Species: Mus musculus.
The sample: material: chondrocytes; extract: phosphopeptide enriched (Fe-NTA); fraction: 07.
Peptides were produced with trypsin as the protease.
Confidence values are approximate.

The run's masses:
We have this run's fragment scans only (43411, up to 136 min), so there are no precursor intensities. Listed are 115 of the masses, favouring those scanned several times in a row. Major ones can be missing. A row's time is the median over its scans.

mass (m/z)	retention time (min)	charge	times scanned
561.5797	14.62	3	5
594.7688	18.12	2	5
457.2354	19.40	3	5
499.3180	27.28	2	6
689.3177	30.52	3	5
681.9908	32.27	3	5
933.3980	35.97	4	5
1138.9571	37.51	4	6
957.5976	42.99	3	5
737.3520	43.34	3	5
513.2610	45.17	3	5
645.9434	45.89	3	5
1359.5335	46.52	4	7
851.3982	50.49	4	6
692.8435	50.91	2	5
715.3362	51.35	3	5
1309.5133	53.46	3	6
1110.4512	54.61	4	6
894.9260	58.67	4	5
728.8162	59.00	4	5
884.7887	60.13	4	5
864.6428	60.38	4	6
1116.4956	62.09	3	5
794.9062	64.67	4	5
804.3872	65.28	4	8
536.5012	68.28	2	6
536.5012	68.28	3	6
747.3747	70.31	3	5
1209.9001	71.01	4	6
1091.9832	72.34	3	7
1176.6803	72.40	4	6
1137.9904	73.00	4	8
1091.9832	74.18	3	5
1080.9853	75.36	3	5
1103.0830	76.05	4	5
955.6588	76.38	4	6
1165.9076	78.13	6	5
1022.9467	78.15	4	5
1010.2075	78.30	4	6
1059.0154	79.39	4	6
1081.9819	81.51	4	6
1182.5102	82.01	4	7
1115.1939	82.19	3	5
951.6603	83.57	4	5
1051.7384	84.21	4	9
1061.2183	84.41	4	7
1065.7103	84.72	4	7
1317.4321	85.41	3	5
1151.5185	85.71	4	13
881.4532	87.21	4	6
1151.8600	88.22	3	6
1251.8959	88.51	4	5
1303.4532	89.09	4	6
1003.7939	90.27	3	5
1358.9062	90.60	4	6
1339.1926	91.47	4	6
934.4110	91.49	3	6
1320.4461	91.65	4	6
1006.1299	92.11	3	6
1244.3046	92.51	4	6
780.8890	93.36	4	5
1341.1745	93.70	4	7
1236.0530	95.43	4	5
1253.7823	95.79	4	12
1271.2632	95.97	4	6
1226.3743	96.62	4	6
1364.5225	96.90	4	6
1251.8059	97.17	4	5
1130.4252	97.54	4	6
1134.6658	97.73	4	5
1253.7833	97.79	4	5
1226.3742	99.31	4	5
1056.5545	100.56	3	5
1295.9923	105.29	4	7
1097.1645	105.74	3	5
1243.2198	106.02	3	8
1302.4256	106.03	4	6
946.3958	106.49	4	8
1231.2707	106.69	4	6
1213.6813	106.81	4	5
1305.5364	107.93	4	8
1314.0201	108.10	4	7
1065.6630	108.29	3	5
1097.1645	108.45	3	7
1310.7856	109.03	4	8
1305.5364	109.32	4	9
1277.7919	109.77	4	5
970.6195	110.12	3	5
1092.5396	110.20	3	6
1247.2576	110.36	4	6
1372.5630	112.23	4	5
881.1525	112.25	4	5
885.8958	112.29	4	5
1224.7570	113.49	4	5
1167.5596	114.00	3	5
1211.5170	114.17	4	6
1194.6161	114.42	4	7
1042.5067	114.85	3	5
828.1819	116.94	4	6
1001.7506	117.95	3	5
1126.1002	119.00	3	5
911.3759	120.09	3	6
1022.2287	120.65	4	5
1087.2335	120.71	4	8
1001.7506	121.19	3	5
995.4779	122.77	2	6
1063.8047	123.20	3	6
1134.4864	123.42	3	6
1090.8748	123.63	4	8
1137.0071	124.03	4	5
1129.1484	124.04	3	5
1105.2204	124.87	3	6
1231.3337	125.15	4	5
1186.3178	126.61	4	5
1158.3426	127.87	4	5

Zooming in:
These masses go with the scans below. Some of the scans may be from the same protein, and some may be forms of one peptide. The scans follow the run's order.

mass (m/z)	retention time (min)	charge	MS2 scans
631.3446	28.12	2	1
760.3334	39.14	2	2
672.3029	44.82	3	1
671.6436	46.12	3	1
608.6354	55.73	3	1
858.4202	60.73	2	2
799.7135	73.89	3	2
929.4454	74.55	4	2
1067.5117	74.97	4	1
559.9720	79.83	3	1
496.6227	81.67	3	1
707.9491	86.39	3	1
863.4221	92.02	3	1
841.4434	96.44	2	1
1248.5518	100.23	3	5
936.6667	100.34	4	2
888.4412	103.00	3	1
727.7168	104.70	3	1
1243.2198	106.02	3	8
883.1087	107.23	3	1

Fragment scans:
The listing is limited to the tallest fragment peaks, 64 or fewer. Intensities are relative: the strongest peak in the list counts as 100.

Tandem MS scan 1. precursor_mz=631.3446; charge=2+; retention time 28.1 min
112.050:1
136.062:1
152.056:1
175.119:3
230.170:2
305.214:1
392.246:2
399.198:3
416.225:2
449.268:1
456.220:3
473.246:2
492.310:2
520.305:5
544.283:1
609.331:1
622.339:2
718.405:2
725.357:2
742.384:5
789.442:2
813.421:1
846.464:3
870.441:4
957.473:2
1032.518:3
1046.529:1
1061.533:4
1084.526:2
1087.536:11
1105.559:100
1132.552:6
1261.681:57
Plausible peptides: {"[+304.2071]-SGAPTAGPGSR": "99%"}
Annotated peaks: 175.12 [y1], 416.23 [y4], 473.25 [y5], 544.28 [y6], 742.38 [y8], 813.42 [y9], 870.44 [y10], 392.25 [b1], 449.27 [b2], 520.31 [b3], 718.41 [b5], 789.44 [b6], 846.46 [b7], 399.20 [y4-NH3], 456.22 [y5-NH3], 725.36 [y8-NH3], 492.31 [a3], 622.34 [prec-H2O^2], 1261.68 [prec], 305.21 [tag ion]

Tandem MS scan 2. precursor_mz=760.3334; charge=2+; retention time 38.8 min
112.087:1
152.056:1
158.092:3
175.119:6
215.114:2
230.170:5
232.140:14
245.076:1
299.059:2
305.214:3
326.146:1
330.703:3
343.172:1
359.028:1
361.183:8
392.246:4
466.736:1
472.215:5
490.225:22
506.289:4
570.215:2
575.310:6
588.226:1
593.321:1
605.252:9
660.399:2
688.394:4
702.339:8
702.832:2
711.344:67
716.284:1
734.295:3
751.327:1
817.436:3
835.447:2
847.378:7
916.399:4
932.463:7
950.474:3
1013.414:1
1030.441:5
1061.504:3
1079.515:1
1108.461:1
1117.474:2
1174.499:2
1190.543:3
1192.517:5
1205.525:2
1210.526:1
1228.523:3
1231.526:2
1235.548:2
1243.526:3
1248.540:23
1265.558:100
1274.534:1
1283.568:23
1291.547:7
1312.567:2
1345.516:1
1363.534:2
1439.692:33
Plausible peptides: {"[+304.2071]-SNS[+79.9663]LEDEEGR": "99%"}
Annotated peaks: 175.12 [y1], 232.14 [y2], 361.18 [y3], 490.23 [y4], 605.25 [y5], 734.30 [y6], 847.38 [y7], 392.25 [b1], 506.29 [b2], 1030.44 [b6], 158.09 [y1-NH3], 215.11 [y2-NH3], 343.17 [y3-H2O], 472.22 [y4-H2O], 588.23 [y5-NH3], 716.28 [y6-H2O], 916.40 [y8-H3PO4], 575.31 [b3-H3PO4], 688.39 [b4-H3PO4], 817.44 [b5-H3PO4], 932.46 [b6-H3PO4], 1013.41 [b6-NH3], 1061.50 [b7-H3PO4], 1190.54 [b8-H3PO4], 711.34 [prec-H3PO4^2], 751.33 [prec-H2O^2], 245.08 [ED internal], 112.09 [Imm-R-NH3], 305.21 [tag ion]

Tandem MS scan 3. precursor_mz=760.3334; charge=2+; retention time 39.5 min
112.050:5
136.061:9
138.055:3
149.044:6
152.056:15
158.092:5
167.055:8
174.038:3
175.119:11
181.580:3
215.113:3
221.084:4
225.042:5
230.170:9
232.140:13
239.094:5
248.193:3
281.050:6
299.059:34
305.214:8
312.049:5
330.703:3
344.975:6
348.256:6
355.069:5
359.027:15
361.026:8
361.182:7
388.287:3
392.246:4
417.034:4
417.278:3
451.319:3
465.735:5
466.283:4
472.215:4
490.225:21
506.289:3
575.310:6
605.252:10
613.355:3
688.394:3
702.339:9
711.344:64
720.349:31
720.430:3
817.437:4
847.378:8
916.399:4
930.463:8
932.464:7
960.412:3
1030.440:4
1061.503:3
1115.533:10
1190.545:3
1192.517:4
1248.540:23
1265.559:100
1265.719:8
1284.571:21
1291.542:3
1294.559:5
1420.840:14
The same precursor as scan 2. The peaks in common include that scan's b2, b6, y1, y2, y3, y4, y5 and y7.
Plausible peptides: {"[+304.2071]-SNS[+79.9663]LEDEEGR": "99%"}
Annotated peaks: 175.12 [y1], 232.14 [y2], 361.18 [y3], 490.23 [y4], 605.25 [y5], 847.38 [y7], 392.25 [b1], 506.29 [b2], 1030.44 [b6], 158.09 [y1-NH3], 215.11 [y2-NH3], 472.22 [y4-H2O], 916.40 [y8-H3PO4], 575.31 [b3-H3PO4], 688.39 [b4-H3PO4], 817.44 [b5-H3PO4], 932.46 [b6-H3PO4], 1061.50 [b7-H3PO4], 1190.55 [b8-H3PO4], 711.34 [prec-H3PO4^2], 305.21 [tag ion]

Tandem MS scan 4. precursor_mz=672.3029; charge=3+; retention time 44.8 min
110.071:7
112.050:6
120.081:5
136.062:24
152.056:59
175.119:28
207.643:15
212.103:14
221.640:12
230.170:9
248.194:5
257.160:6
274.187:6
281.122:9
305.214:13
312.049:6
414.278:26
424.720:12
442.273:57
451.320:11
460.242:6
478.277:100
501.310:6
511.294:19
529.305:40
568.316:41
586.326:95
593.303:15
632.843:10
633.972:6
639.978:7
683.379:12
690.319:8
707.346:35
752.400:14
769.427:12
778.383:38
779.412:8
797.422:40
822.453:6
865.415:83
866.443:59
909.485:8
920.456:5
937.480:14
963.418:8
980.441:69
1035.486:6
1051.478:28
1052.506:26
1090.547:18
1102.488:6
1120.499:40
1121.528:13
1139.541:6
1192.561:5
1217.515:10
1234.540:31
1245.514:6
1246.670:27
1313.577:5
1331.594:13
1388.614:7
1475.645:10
Plausible peptides: {"[+304.2071]-HSGPNS[+79.9663]ADSANDGFVR": "99%"}
Annotated peaks: 175.12 [y1], 274.19 [y2], 478.28 [y4], 593.30 [y5], 707.35 [y6], 778.38 [y7], 865.42 [y8], 980.44 [y9], 1051.48 [y10], 442.27 [b1], 221.64 [b1^2], 529.31 [b2], 586.33 [b3], 683.38 [b4], 797.42 [b5], 257.16 [y2-NH3], 690.32 [y6-NH3], 963.42 [y9-NH3], 1120.50 [y11-H3PO4], 1234.54 [y12-H3PO4], 1331.59 [y13-H3PO4], 1388.61 [y14-H3PO4], 1475.65 [y15-H3PO4], 511.29 [b2-H2O], 568.32 [b3-H2O], 779.41 [b5-H2O], 866.44 [b6-H3PO4], 937.48 [b7-H3PO4], 1052.51 [b8-H3PO4], 1139.54 [b9-H3PO4], 414.28 [a1], 501.31 [a2], 769.43 [a5], 212.10 [PN internal], 110.07 [Imm-H], 120.08 [Imm-F], 305.21 [tag ion]

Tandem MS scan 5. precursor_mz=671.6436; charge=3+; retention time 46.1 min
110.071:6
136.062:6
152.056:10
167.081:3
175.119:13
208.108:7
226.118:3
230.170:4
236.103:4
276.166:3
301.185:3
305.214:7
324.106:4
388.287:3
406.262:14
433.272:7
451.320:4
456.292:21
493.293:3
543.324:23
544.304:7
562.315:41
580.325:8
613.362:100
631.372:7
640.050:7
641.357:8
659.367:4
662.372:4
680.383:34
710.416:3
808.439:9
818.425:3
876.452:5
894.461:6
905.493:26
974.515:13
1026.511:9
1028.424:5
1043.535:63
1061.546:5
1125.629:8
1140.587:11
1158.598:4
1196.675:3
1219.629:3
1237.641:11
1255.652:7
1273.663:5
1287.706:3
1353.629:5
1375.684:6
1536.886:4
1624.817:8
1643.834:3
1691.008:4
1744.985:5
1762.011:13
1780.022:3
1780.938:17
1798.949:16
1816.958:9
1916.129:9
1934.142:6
Plausible peptides: {"[+304.2071]-TSS[+79.9663]PPSS[+79.9663]PQHSPALR": "95%"}
Annotated peaks: 175.12 [y1], 456.29 [y4], 543.32 [y5], 680.38 [y6], 808.44 [y7], 905.49 [y8], 1353.63 [y12], 406.26 [b1], 493.29 [b2], 662.37 [y6-H2O], 974.52 [y9-H3PO4], 1061.55 [y10-H3PO4], 1158.60 [y11-H3PO4], 1255.65 [y12-H3PO4], 562.32 [b3-H3PO4], 659.37 [b4-H3PO4], 110.07 [Imm-H], 305.21 [tag ion]

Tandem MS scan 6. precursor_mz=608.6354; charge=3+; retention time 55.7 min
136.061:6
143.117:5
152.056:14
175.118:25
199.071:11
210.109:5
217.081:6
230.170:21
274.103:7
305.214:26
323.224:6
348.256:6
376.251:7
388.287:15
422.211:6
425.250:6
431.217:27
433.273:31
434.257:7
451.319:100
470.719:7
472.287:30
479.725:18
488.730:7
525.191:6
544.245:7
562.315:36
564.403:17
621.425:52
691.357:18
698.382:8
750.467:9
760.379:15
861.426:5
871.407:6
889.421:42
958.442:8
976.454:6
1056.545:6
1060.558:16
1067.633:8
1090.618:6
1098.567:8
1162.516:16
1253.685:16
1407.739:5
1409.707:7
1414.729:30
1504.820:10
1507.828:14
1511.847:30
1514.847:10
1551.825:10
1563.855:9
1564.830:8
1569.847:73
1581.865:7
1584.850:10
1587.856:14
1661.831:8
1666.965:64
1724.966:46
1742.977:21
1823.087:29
Plausible peptides: {"[+304.2071]-QEES[+79.9663]ESEGLK[+304.2071]": "95%"}
Annotated peaks: 451.32 [y1], 564.40 [y2], 621.43 [y3], 750.47 [y4], 433.27 [b1], 562.32 [b2], 691.36 [b3], 760.38 [b4-H3PO4], 889.42 [b5-H3PO4], 976.45 [b6-H3PO4], 1162.52 [b8-H3PO4], 274.10 [SEG internal], 305.21 [tag ion]

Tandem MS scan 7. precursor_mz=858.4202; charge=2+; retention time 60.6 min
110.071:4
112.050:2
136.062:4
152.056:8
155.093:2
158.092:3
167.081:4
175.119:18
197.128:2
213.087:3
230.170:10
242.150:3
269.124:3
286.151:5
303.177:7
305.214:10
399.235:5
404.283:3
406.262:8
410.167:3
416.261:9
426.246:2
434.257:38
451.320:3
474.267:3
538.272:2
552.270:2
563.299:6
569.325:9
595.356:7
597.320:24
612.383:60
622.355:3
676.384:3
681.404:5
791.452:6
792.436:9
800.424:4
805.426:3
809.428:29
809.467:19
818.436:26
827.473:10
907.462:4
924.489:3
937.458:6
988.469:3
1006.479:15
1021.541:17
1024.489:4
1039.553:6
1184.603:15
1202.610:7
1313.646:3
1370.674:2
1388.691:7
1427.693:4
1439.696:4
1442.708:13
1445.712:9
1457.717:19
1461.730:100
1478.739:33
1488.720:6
Plausible peptides: {"[+304.2071]-EYPDQS[+79.9663]PVLQR": "99%"}
Annotated peaks: 175.12 [y1], 303.18 [y2], 416.26 [y3], 612.38 [y5], 434.26 [b1], 597.32 [b2], 937.46 [b5], 158.09 [y1-NH3], 286.15 [y2-NH3], 399.24 [y3-NH3], 595.36 [y5-NH3], 681.40 [y6-H3PO4], 809.47 [y7-H3PO4], 924.49 [y8-H3PO4], 1021.54 [y9-H3PO4], 1184.60 [y10-H3PO4], 1006.48 [b6-H3PO4], 1202.61 [b8-H3PO4], 406.26 [a1], 569.33 [a2], 809.43 [prec-H3PO4^2], 197.13 [PV internal], 213.09 [PD internal], 242.15 [LQ internal], 305.21 [tag ion]

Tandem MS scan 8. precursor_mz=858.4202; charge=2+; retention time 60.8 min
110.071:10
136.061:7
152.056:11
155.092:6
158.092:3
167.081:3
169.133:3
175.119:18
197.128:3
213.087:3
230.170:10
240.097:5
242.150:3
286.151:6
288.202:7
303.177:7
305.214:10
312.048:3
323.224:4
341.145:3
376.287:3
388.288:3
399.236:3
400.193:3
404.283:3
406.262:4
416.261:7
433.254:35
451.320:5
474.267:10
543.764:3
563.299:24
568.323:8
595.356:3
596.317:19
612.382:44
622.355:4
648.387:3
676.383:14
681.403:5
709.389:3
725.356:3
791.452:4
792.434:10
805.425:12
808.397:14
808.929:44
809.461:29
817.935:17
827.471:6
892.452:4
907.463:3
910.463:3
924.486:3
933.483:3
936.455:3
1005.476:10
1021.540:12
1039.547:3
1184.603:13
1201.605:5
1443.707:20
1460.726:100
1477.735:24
Same precursor as scan 7 and at about the same time. Shared peaks include scan 7's y1, y2, y3 and y5.
Plausible peptides: {"[+304.2071]-EYPDQS[+79.9663]PVLQR": "99%"}
Annotated peaks: 175.12 [y1], 303.18 [y2], 416.26 [y3], 612.38 [y5], 158.09 [y1-NH3], 286.15 [y2-NH3], 399.24 [y3-NH3], 595.36 [y5-NH3], 681.40 [y6-H3PO4], 809.46 [y7-H3PO4], 924.49 [y8-H3PO4], 1021.54 [y9-H3PO4], 1184.60 [y10-H3PO4], 406.26 [a1], 341.15 [PDQ internal], 305.21 [tag ion]

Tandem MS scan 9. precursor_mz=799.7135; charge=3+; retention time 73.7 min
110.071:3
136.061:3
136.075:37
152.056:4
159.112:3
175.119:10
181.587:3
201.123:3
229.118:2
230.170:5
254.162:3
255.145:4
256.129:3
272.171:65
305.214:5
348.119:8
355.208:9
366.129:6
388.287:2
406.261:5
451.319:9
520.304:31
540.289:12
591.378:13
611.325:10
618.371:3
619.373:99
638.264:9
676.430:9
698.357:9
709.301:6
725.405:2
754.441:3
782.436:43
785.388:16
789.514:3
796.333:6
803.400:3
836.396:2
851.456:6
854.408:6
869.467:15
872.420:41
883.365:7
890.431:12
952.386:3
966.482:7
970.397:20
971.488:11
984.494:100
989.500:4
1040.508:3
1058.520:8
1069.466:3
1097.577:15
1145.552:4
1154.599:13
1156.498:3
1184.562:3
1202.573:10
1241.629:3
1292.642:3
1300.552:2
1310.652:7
Plausible peptides: {"[+304.2071]-TNVYSDLGSSVSSSAGQT[+79.9663]PR": "99%"}
Annotated peaks: 175.12 [y1], 272.17 [y2], 638.26 [y5], 709.30 [y6], 796.33 [y7], 883.37 [y8], 970.40 [y9], 1069.47 [y10], 1156.50 [y11], 1300.55 [y13], 406.26 [b1], 520.30 [b2], 619.37 [b3], 782.44 [b4], 869.47 [b5], 984.49 [b6], 1097.58 [b7], 1154.60 [b8], 1241.63 [b9], 254.16 [y2-H2O], 255.15 [y2-NH3], 355.21 [y3-H3PO4], 540.29 [y5-H3PO4], 611.33 [y6-H3PO4], 698.36 [y7-H3PO4], 785.39 [y8-H3PO4], 872.42 [y9-H3PO4], 952.39 [y9-H2O], 971.49 [y10-H3PO4], 1058.52 [y11-H3PO4], 1145.55 [y12-H3PO4], 1202.57 [y13-H3PO4], 890.43 [y18-H3PO4^2], 851.46 [b5-H2O], 966.48 [b6-H2O], 1310.65 [b10-H2O], 591.38 [a3], 754.44 [a4], 201.12 [DL-CO internal], 229.12 [DL internal], 348.12 [YSD-H2O internal], 366.13 [YSD internal], 136.08 [Imm-Y], 305.21 [tag ion]

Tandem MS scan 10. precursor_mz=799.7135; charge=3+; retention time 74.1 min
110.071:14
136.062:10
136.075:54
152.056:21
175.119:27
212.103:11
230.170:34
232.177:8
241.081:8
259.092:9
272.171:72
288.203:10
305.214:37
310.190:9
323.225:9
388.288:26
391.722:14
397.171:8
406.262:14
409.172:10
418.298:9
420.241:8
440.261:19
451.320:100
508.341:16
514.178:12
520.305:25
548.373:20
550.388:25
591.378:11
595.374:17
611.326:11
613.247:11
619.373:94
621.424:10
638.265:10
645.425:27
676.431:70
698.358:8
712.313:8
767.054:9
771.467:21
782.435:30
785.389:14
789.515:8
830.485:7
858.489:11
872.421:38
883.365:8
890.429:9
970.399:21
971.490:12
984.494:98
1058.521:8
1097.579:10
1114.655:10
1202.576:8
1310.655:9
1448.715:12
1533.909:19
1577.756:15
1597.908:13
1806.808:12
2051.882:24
The same precursor as scan 9 and at about the same time. Shared peaks include scan 9's b4, b6, b7, y1, y2, y5, y8 and y9.
Plausible peptides: {"[+304.2071]-TNVYSDLGSSVSSSAGQT[+79.9663]PR": "99%"}
Annotated peaks: 175.12 [y1], 272.17 [y2], 638.27 [y5], 883.37 [y8], 970.40 [y9], 406.26 [b1], 520.31 [b2], 619.37 [b3], 782.44 [b4], 984.49 [b6], 1097.58 [b7], 611.33 [y6-H3PO4], 698.36 [y7-H3PO4], 785.39 [y8-H3PO4], 872.42 [y9-H3PO4], 971.49 [y10-H3PO4], 1058.52 [y11-H3PO4], 1202.58 [y13-H3PO4], 890.43 [y18-H3PO4^2], 1310.66 [b10-H2O], 591.38 [a3], 767.05 [prec-H3PO4^3], 136.08 [Imm-Y], 305.21 [tag ion]

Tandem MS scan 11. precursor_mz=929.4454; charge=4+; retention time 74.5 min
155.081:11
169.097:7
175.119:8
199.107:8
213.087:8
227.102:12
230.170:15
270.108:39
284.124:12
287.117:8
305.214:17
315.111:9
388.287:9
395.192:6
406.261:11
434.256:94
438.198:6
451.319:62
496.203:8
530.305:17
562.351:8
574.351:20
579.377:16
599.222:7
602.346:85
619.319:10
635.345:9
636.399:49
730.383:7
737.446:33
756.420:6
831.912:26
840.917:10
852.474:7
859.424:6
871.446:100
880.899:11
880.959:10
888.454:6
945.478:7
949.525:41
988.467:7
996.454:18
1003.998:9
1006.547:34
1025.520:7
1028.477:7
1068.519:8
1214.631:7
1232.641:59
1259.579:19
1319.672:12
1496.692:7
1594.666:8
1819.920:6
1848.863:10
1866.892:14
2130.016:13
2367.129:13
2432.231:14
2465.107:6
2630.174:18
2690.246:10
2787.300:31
Plausible peptides: {"[+304.2071]-EPAPGDPGC[+57.0215]GPEELRPPS[+79.9663]PASPEGPDTGQK[+304.2071]": "90%", "[+304.2071]-EPAPGDPGC[+57.0215]GPEELRPPSPAS[+79.9663]PEGPDTGQK[+304.2071]": "10%"}
Annotated peaks, taking the likeliest candidate: 451.32 [y1], 579.38 [y2], 636.40 [y3], 737.45 [y4], 852.47 [y5], 949.53 [y6], 1006.55 [y7], 1232.64 [y9], 1319.67 [y10], 1848.86 [y15], 2690.25 [y22], 434.26 [b1], 602.35 [b3], 756.42 [b5], 871.45 [b6], 1025.52 [b8], 1866.89 [b15], 562.35 [y2-NH3], 1214.63 [y9-H2O], 2432.23 [y21-H3PO4], 2130.02 [b18-H3PO4], 2465.11 [b21-H2O], 406.26 [a1], 574.35 [a3], 155.08 [PG internal], 169.10 [PA internal], 199.11 [PE-CO internal], 213.09 [DP internal], 227.10 [PE internal], 270.11 [PGD internal], 284.12 [GPE internal], 315.11 [PGC[+57.0215] internal], 438.20 [PAPGD internal], 496.20 [PEGPD internal], 305.21 [tag ion]

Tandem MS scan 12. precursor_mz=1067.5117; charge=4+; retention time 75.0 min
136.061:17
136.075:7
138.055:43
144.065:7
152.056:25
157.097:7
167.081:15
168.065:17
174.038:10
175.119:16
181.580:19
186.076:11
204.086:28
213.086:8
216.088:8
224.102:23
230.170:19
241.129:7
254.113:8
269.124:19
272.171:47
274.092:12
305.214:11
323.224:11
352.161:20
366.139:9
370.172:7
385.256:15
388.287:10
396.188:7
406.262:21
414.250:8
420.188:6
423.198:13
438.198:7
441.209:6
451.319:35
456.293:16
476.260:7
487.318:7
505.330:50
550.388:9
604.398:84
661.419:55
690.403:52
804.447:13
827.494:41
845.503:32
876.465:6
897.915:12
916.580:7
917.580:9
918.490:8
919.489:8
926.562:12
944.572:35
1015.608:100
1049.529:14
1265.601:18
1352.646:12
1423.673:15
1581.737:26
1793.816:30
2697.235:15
Plausible peptides: {"[+304.2071]-TVVGPSVAPGNTAPS[+79.9663]PSSPTSPTPDGTASSEMNNPHAIPR": "25%", "[+304.2071]-TVVGPSVAPGNTAPSPSS[+79.9663]PTSPTPDGTASSEMNNPHAIPR": "25%", "[+304.2071]-TVVGPSVAPGNTAPSPSSPTS[+79.9663]PTPDGTASSEMNNPHAIPR": "20%", "[+304.2071]-TVVGPSVAPGNTAPSPSSPTSPT[+79.9663]PDGTASSEMNNPHAIPR": "10%"}
Annotated peaks, taking the likeliest candidate: 175.12 [y1], 272.17 [y2], 385.26 [y3], 456.29 [y4], 690.40 [y6], 804.45 [y7], 918.49 [y8], 1049.53 [y9], 1265.60 [y11], 1352.65 [y12], 1423.67 [y13], 1581.74 [y15], 1793.82 [y17], 406.26 [b1], 505.33 [b2], 604.40 [b3], 661.42 [b4], 845.50 [b6], 944.57 [b7], 1015.61 [b8], 487.32 [b2-H2O], 827.49 [b6-H2O], 926.56 [b7-H2O], 916.58 [a7], 157.10 [VG internal], 213.09 [PD internal], 269.12 [PGN internal], 370.17 [PGNT internal], 441.21 [PGNTA internal], 305.21 [tag ion], 919.49 [y8 isotope]

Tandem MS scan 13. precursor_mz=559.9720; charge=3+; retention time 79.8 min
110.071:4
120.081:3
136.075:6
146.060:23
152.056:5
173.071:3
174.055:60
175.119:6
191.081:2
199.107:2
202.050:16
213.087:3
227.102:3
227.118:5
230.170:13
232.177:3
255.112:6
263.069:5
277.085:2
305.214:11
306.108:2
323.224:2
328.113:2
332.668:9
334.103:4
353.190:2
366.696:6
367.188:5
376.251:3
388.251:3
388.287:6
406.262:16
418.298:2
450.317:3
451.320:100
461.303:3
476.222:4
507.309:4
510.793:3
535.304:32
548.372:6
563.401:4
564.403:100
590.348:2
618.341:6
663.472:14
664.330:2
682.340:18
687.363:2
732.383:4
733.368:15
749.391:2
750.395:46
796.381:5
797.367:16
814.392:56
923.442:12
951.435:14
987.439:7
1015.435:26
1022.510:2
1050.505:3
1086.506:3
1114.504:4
Plausible peptides: {"[+304.2071]-TEM[+15.9949]DW[+31.9898]VLK[+304.2071]": "90%"}
Annotated peaks: 451.32 [y1], 564.40 [y2], 663.47 [y3], 406.26 [b1], 535.30 [b2], 682.34 [b3], 797.37 [b4], 1015.44 [b5], 1114.50 [b6], 618.34 [b3-CH4SO], 664.33 [b3-H2O], 733.37 [b4-CH4SO], 951.44 [b5-CH4SO], 1050.51 [b6-CH4SO], 507.31 [a2], 987.44 [a5], 1086.51 [a6], 263.07 [M[+15.9949]D internal], 277.09 [EM[+15.9949] internal], 306.11 [DW[+31.9898]-CO internal], 334.10 [DW[+31.9898] internal], 305.21 [tag ion]

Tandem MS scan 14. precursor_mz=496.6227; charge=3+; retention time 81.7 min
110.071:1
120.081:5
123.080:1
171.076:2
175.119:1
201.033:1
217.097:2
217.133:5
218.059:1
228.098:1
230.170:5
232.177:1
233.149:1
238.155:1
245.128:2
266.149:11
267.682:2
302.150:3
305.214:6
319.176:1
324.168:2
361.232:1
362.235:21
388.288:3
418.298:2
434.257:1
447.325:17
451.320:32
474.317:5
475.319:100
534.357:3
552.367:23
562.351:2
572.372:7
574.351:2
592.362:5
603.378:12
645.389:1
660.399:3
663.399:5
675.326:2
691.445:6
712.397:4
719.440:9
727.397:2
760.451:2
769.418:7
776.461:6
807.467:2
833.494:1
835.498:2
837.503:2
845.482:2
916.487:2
Plausible peptides: {"[+304.2071]-GLPFGC[+57.0215]TK[+304.2071]": "99%"}
Annotated peaks: 451.32 [y1], 552.37 [y2], 712.40 [y3], 769.42 [y4], 916.49 [y5], 362.24 [b1], 475.32 [b2], 572.37 [b3], 719.44 [b4], 776.46 [b5], 534.36 [y2-H2O], 267.68 [y2-H2O^2], 447.33 [a2], 691.45 [a4], 217.13 [PF-CO internal], 218.06 [GC[+57.0215] internal], 245.13 [PF internal], 302.15 [PFG internal], 120.08 [Imm-F], 305.21 [tag ion]

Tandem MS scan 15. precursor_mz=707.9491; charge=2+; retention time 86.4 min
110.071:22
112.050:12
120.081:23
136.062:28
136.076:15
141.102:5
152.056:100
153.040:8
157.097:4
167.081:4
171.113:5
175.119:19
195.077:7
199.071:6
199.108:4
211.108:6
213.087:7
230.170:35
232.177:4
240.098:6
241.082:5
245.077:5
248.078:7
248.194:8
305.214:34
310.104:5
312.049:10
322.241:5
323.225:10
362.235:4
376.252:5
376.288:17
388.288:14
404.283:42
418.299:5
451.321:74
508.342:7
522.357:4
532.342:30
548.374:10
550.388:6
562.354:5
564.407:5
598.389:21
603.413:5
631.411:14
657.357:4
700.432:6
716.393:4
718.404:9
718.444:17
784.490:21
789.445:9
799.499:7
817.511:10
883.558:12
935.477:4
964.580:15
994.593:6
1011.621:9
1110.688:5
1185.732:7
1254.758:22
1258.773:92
Plausible peptides: {"[+304.2071]-VQVSVFK[+304.2071]": "99%"}
Annotated peaks: 451.32 [y1], 598.39 [y2], 784.49 [y4], 883.56 [y5], 1011.62 [y6], 404.28 [b1], 532.34 [b2], 631.41 [b3], 718.44 [b4], 817.51 [b5], 964.58 [b6], 994.59 [y6-NH3], 700.43 [b4-H2O], 799.50 [b5-H2O], 376.29 [a1], 603.41 [a3], 120.08 [Imm-F], 305.21 [tag ion]

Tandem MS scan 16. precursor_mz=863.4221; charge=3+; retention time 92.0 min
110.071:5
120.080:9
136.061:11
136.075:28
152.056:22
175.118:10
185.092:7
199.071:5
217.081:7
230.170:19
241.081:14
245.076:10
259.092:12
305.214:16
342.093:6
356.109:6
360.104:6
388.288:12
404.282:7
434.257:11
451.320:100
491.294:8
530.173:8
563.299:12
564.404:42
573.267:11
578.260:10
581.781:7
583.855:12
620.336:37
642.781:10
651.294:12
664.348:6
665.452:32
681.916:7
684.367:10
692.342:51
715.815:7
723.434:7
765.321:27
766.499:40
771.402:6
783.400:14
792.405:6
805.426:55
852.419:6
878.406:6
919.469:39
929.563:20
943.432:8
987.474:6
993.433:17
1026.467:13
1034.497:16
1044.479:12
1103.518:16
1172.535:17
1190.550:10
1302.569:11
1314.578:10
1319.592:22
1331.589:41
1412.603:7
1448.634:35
Plausible peptides: {"[+304.2071]-EEELNDS[+79.9663]SEELYTTIK[+304.2071]": "65%", "[+304.2071]-EEELNDSS[+79.9663]EELYTTIK[+304.2071]": "35%"}
Annotated peaks, taking the likeliest candidate: 451.32 [y1], 564.40 [y2], 665.45 [y3], 766.50 [y4], 929.56 [y5], 434.26 [b1], 563.30 [b2], 692.34 [b3], 805.43 [b4], 919.47 [b5], 1034.50 [b6], 1103.52 [b7-H3PO4], 1190.55 [b8-H3PO4], 1319.59 [b9-H3PO4], 1448.63 [b10-H3PO4], 664.35 [a3], 199.07 [SE-H2O internal], 217.08 [SE internal], 241.08 [EE-H2O internal], 259.09 [EE internal], 136.08 [Imm-Y], 305.21 [tag ion]

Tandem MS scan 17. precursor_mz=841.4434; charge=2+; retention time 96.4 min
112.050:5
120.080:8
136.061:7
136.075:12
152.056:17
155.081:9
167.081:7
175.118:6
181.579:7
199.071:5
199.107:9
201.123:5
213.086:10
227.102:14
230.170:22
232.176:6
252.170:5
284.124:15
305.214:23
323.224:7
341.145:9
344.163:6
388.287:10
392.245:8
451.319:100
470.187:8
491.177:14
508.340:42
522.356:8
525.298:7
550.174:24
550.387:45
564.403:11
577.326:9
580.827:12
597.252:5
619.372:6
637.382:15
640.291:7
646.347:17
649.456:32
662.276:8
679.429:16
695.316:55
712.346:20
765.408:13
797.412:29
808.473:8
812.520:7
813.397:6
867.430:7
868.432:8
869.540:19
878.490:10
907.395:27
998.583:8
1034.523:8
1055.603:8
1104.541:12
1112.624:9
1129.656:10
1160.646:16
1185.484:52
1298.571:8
Plausible peptides: {"[+42.0106]-MLGPEGGEGYVVK[+304.2071]": "99%"}
Annotated peaks: 451.32 [y1], 550.39 [y2], 649.46 [y3], 812.52 [y4], 869.54 [y5], 998.58 [y6], 1055.60 [y7], 1112.62 [y8], 344.16 [b3], 284.12 [GPE internal], 341.15 [GPEG internal], 470.19 [PEGGE internal], 136.08 [Imm-Y], 305.21 [tag ion]

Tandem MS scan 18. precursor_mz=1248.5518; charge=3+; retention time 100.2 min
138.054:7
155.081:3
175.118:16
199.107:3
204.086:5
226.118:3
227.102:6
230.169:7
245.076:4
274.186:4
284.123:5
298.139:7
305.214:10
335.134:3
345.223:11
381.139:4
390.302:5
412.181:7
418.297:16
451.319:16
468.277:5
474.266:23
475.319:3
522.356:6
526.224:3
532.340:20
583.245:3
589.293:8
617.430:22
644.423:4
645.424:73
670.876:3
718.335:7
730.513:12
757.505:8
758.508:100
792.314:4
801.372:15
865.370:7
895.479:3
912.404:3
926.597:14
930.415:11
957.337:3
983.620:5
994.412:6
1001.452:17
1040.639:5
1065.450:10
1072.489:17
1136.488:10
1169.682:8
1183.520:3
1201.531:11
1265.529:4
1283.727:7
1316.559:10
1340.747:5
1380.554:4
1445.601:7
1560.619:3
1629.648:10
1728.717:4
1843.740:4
Plausible peptides: {"[+304.2071]-LGGLLPAGGENGPEATDVS[+79.9663]DEDEAAEM[+15.9949]EDEAVR": "65%", "[+304.2071]-LGGLLPAGGENGPEAT[+79.9663]DVSDEDEAAEM[+15.9949]EDEAVR": "30%"}
Annotated peaks, taking the likeliest candidate: 175.12 [y1], 274.19 [y2], 345.22 [y3], 474.27 [y4], 589.29 [y5], 718.34 [y6], 865.37 [y7], 994.41 [y8], 1065.45 [y9], 1136.49 [y10], 1265.53 [y11], 1380.55 [y12], 418.30 [b1], 475.32 [b2], 532.34 [b3], 645.42 [b4], 758.51 [b5], 926.60 [b7], 983.62 [b8], 1040.64 [b9], 1169.68 [b10], 1283.73 [b11], 1340.75 [b12], 801.37 [y7-CH4SO], 930.42 [y8-CH4SO], 1001.45 [y9-CH4SO], 1072.49 [y10-CH4SO], 1201.53 [y11-CH4SO], 1316.56 [y12-CH4SO], 1445.60 [y13-CH4SO], 1560.62 [y14-CH4SO], 390.30 [a1], 617.43 [a4], 730.51 [a5], 155.08 [GP internal], 199.11 [PE-CO internal], 226.12 [PAG internal], 227.10 [PE internal], 245.08 [DE internal], 284.12 [GPE internal], 298.14 [PEA internal], 412.18 [PAGGE internal], 526.22 [PAGGEN internal], 305.21 [tag ion]

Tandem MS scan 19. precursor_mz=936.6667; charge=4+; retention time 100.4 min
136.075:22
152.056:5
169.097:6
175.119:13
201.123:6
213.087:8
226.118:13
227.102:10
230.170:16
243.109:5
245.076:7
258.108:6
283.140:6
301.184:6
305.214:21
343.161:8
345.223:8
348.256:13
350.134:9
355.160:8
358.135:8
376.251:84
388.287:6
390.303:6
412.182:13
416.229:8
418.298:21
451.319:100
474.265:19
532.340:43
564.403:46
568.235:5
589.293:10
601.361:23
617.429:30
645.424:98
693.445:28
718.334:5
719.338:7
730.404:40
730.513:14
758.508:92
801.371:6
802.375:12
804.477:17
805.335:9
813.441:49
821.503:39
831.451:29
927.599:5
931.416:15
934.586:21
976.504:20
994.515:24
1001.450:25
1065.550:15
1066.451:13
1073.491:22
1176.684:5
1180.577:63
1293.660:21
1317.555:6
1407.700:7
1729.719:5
Plausible peptides: {"[+304.2071]-LGGLLPAGGENGPEATDVS[+79.9663]DEDEAAEM[+15.9949]EDEAVR": "60%", "[+304.2071]-LGGLLPAGGENGPEAT[+79.9663]DVSDEDEAAEM[+15.9949]EDEAVR": "30%"}
Annotated peaks, taking the likeliest candidate: 175.12 [y1], 345.22 [y3], 474.27 [y4], 589.29 [y5], 718.33 [y6], 418.30 [b1], 532.34 [b3], 645.42 [b4], 758.51 [b5], 801.37 [y7-CH4SO], 1001.45 [y9-CH4SO], 390.30 [a1], 617.43 [a4], 730.51 [a5], 226.12 [PAG internal], 283.14 [PAGG internal], 355.16 [GPEA internal], 358.14 [GGEN internal], 412.18 [PAGGE internal], 305.21 [tag ion]

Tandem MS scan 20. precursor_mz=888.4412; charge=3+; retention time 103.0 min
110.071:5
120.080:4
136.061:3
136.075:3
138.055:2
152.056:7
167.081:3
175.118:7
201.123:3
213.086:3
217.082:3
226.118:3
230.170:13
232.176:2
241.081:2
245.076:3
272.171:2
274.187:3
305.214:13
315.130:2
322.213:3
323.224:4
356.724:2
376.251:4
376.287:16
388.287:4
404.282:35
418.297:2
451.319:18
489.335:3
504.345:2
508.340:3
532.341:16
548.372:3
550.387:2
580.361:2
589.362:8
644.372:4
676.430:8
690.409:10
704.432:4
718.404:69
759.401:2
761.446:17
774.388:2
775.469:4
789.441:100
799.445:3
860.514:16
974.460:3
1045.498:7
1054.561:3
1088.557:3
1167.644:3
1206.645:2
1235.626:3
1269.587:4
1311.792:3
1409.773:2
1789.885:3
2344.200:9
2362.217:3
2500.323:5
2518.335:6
Plausible peptides: {"[+304.2071]-VM[+15.9949]RS[+79.9663]PESQLFSIEDIQEVR": "70%", "[+304.2071]-VM[+15.9949]RSPES[+79.9663]QLFSIEDIQEVR": "15%"}
Annotated peaks, taking the likeliest candidate: 175.12 [y1], 274.19 [y2], 644.37 [y5], 759.40 [y6], 1088.56 [y9], 1235.63 [y10], 1789.89 [y15], 404.28 [b1], 376.29 [a1], 120.08 [Imm-F], 305.21 [tag ion]

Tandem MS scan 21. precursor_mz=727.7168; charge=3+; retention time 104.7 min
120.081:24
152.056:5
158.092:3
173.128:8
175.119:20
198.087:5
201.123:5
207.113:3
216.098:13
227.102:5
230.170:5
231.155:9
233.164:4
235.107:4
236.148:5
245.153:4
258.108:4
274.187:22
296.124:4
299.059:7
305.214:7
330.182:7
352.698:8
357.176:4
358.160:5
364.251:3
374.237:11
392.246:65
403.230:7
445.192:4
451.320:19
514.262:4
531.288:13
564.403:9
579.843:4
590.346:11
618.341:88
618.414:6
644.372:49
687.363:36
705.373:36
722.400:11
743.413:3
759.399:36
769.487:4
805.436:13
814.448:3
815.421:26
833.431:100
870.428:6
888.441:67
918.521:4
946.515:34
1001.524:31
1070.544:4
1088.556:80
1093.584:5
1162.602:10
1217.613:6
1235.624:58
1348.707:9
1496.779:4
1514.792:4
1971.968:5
Plausible peptides: {"[+304.2071]-SPESQLFSIEDIQEVR": "99%"}
Annotated peaks: 175.12 [y1], 274.19 [y2], 403.23 [y3], 531.29 [y4], 644.37 [y5], 759.40 [y6], 888.44 [y7], 1001.52 [y8], 1088.56 [y9], 1235.62 [y10], 1348.71 [y11], 392.25 [b1], 618.34 [b3], 705.37 [b4], 833.43 [b5], 946.52 [b6], 1093.58 [b7], 158.09 [y1-NH3], 514.26 [y4-NH3], 870.43 [y7-H2O], 1070.54 [y9-H2O], 1217.61 [y10-H2O], 687.36 [b4-H2O], 815.42 [b5-H2O], 1162.60 [b8-H2O], 364.25 [a1], 590.35 [a3], 805.44 [a5], 918.52 [a6], 173.13 [SI-CO internal], 198.09 [SQ-H2O internal], 201.12 [SI internal], 207.11 [FS-CO internal], 216.10 [SQ internal], 227.10 [PE internal], 235.11 [FS internal], 258.11 [QE internal], 357.18 [DIQ internal], 358.16 [IED internal], 445.19 [SIED internal], 120.08 [Imm-F], 305.21 [tag ion]

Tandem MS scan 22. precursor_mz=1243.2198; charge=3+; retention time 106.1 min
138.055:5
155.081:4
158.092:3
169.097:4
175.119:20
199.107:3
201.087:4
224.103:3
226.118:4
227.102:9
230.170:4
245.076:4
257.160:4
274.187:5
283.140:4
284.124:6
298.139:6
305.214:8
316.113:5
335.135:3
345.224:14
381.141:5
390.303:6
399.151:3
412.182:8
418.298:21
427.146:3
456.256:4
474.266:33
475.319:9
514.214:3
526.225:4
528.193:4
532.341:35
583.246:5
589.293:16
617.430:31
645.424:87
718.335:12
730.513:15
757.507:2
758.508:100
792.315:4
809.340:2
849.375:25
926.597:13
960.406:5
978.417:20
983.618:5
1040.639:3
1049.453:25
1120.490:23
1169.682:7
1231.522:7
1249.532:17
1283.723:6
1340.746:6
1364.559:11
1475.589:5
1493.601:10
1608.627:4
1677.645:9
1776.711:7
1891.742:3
Plausible peptides: {"[+304.2071]-LGGLLPAGGENGPEATDVS[+79.9663]DEDEAAEMEDEAVR": "98%"}
Annotated peaks: 175.12 [y1], 274.19 [y2], 345.22 [y3], 474.27 [y4], 589.29 [y5], 718.34 [y6], 849.38 [y7], 978.42 [y8], 1049.45 [y9], 1120.49 [y10], 1249.53 [y11], 1364.56 [y12], 1493.60 [y13], 1608.63 [y14], 418.30 [b1], 475.32 [b2], 532.34 [b3], 645.42 [b4], 758.51 [b5], 926.60 [b7], 983.62 [b8], 1040.64 [b9], 1169.68 [b10], 1283.72 [b11], 1340.75 [b12], 158.09 [y1-NH3], 257.16 [y2-NH3], 456.26 [y4-H2O], 960.41 [y8-H2O], 1231.52 [y11-H2O], 1475.59 [y13-H2O], 1677.65 [y15-H3PO4], 1776.71 [y16-H3PO4], 1891.74 [y17-H3PO4], 390.30 [a1], 617.43 [a4], 730.51 [a5], 155.08 [GP internal], 169.10 [PA internal], 199.11 [PE-CO internal], 201.09 [EA internal], 226.12 [PAG internal], 227.10 [PE internal], 245.08 [DE internal], 283.14 [PAGG internal], 284.12 [GPE internal], 298.14 [PEA internal], 316.11 [DEA internal], 412.18 [PAGGE internal], 514.21 [PEATD internal], 526.23 [PAGGEN internal], 305.21 [tag ion]

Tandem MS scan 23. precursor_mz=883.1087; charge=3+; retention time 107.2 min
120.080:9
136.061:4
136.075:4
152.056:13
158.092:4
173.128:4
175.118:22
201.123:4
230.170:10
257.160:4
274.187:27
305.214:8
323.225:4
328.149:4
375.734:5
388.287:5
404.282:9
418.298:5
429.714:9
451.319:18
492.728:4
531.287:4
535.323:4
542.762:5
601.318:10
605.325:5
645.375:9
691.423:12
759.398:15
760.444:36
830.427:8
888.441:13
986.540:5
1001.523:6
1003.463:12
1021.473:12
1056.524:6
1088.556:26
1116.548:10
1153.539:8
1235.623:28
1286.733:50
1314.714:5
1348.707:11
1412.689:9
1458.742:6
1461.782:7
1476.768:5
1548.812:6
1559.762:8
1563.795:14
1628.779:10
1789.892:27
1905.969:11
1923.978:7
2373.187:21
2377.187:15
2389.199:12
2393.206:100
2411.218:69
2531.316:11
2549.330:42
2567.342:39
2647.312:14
Relative to scan 21, the neutral mass is about 466.18 Da heavier. Shared peaks include that scan's y2, y4, y6, y7, y8, y9, y10 and y11. Shifted by that mass: scan 21's b6 to 1412.69 (b9 here), b7 to 1559.76 (b10 here).
Plausible peptides: {"[+304.2071]-VMRS[+79.9663]PESQLFSIEDIQEVR": "99%"}
Annotated peaks: 175.12 [y1], 274.19 [y2], 531.29 [y4], 759.40 [y6], 888.44 [y7], 1001.52 [y8], 1088.56 [y9], 1235.62 [y10], 1348.71 [y11], 1476.77 [y12], 1563.80 [y13], 1789.89 [y15], 404.28 [b1], 535.32 [b2], 691.42 [b3], 429.71 [b4^2], 542.76 [b6^2], 1412.69 [b9], 1559.76 [b10], 158.09 [y1-NH3], 257.16 [y2-NH3], 760.44 [b4-H3PO4], 986.54 [b6-H3PO4], 1153.54 [b7-H2O], 601.32 [b8-H3PO4^2], 1314.71 [b9-H3PO4], 1461.78 [b10-H3PO4], 1548.81 [b11-H3PO4], 1628.78 [b11-H2O], 1905.97 [b14-H3PO4], 2647.31 [prec], 173.13 [SI-CO internal], 201.12 [SI internal], 120.08 [Imm-F], 305.21 [tag ion]

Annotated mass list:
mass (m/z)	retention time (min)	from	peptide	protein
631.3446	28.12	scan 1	[+304.2071]-SGAPTAGPGSR	Cct4
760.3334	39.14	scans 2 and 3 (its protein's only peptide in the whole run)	[+304.2071]-SNS[+79.9663]LEDEEGR	Trappc8 (rests on one peptide)
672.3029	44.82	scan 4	[+304.2071]-HSGPNS[+79.9663]ADSANDGFVR	Hnrnpf
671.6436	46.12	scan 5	[+304.2071]-TSS[+79.9663]PPSS[+79.9663]PQHSPALR	Prdm2
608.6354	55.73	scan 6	[+304.2071]-QEES[+79.9663]ESEGLK[+304.2071]	Prdm2
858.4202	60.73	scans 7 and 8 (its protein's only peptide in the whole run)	[+304.2071]-EYPDQS[+79.9663]PVLQR	Ripk1 (rests on one peptide)
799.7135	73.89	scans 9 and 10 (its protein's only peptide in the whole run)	[+304.2071]-TNVYSDLGSSVSSSAGQT[+79.9663]PR	Rab11fip4 (rests on one peptide)
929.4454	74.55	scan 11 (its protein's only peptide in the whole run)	[+304.2071]-EPAPGDPGC[+57.0215]GPEELRPPS[+79.9663]PASPEGPDTGQK[+304.2071] (site uncertain)	Oxr1 (rests on one peptide)
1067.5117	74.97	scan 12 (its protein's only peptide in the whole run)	[+304.2071]-TVVGPSVAPGNTAPS[+79.9663]PSSPTSPTPDGTASSEMNNPHAIPR (site uncertain)	Numb (rests on one peptide)
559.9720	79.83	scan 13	[+304.2071]-TEM[+15.9949]DW[+31.9898]VLK[+304.2071]	Hnrnpf
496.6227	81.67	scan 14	[+304.2071]-GLPFGC[+57.0215]TK[+304.2071]	Hnrnpf
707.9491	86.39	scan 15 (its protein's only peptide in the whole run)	[+304.2071]-VQVSVFK[+304.2071]	Ass1 (rests on one peptide)
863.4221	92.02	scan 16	[+304.2071]-EEELNDS[+79.9663]SEELYTTIK[+304.2071] (site uncertain)	Prdm2
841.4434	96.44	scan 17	[+42.0106]-MLGPEGGEGYVVK[+304.2071]	Hnrnpf
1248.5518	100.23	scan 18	[+304.2071]-LGGLLPAGGENGPEATDVS[+79.9663]DEDEAAEM[+15.9949]EDEAVR (site uncertain)	Plcd1
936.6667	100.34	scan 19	[+304.2071]-LGGLLPAGGENGPEATDVS[+79.9663]DEDEAAEM[+15.9949]EDEAVR (site uncertain)	Plcd1
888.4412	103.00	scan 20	[+304.2071]-VM[+15.9949]RS[+79.9663]PESQLFSIEDIQEVR (site uncertain)	Plcd1
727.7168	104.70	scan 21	[+304.2071]-SPESQLFSIEDIQEVR	Plcd1
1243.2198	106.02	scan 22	[+304.2071]-LGGLLPAGGENGPEATDVS[+79.9663]DEDEAAEMEDEAVR	Plcd1
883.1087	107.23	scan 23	[+304.2071]-VMRS[+79.9663]PESQLFSIEDIQEVR	Plcd1

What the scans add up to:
- Scans 4, 13, 14 and 17: 4 peptides of Heterogeneous nuclear ribonucleoprotein F (Hnrnpf, Q9Z2X1). These scans cover residues 2-14, 91-114 and 117-124 of its 415 residues.
- Scans 5, 6 and 16: 3 peptides of PR domain zinc finger protein 2 (Prdm2, A2A7B5). These scans cover residues 733-747, 1095-1104 and 1250-1265 of its 1709 residues.
- Scans 18, 19, 20, 21, 22 and 23: 3 peptides of 1-phosphatidylinositol 4,5-bisphosphate phosphodiesterase delta-1 (Plcd1, Q8R3B1). These scans cover residues 58-76 and 442-474 of its 756 residues.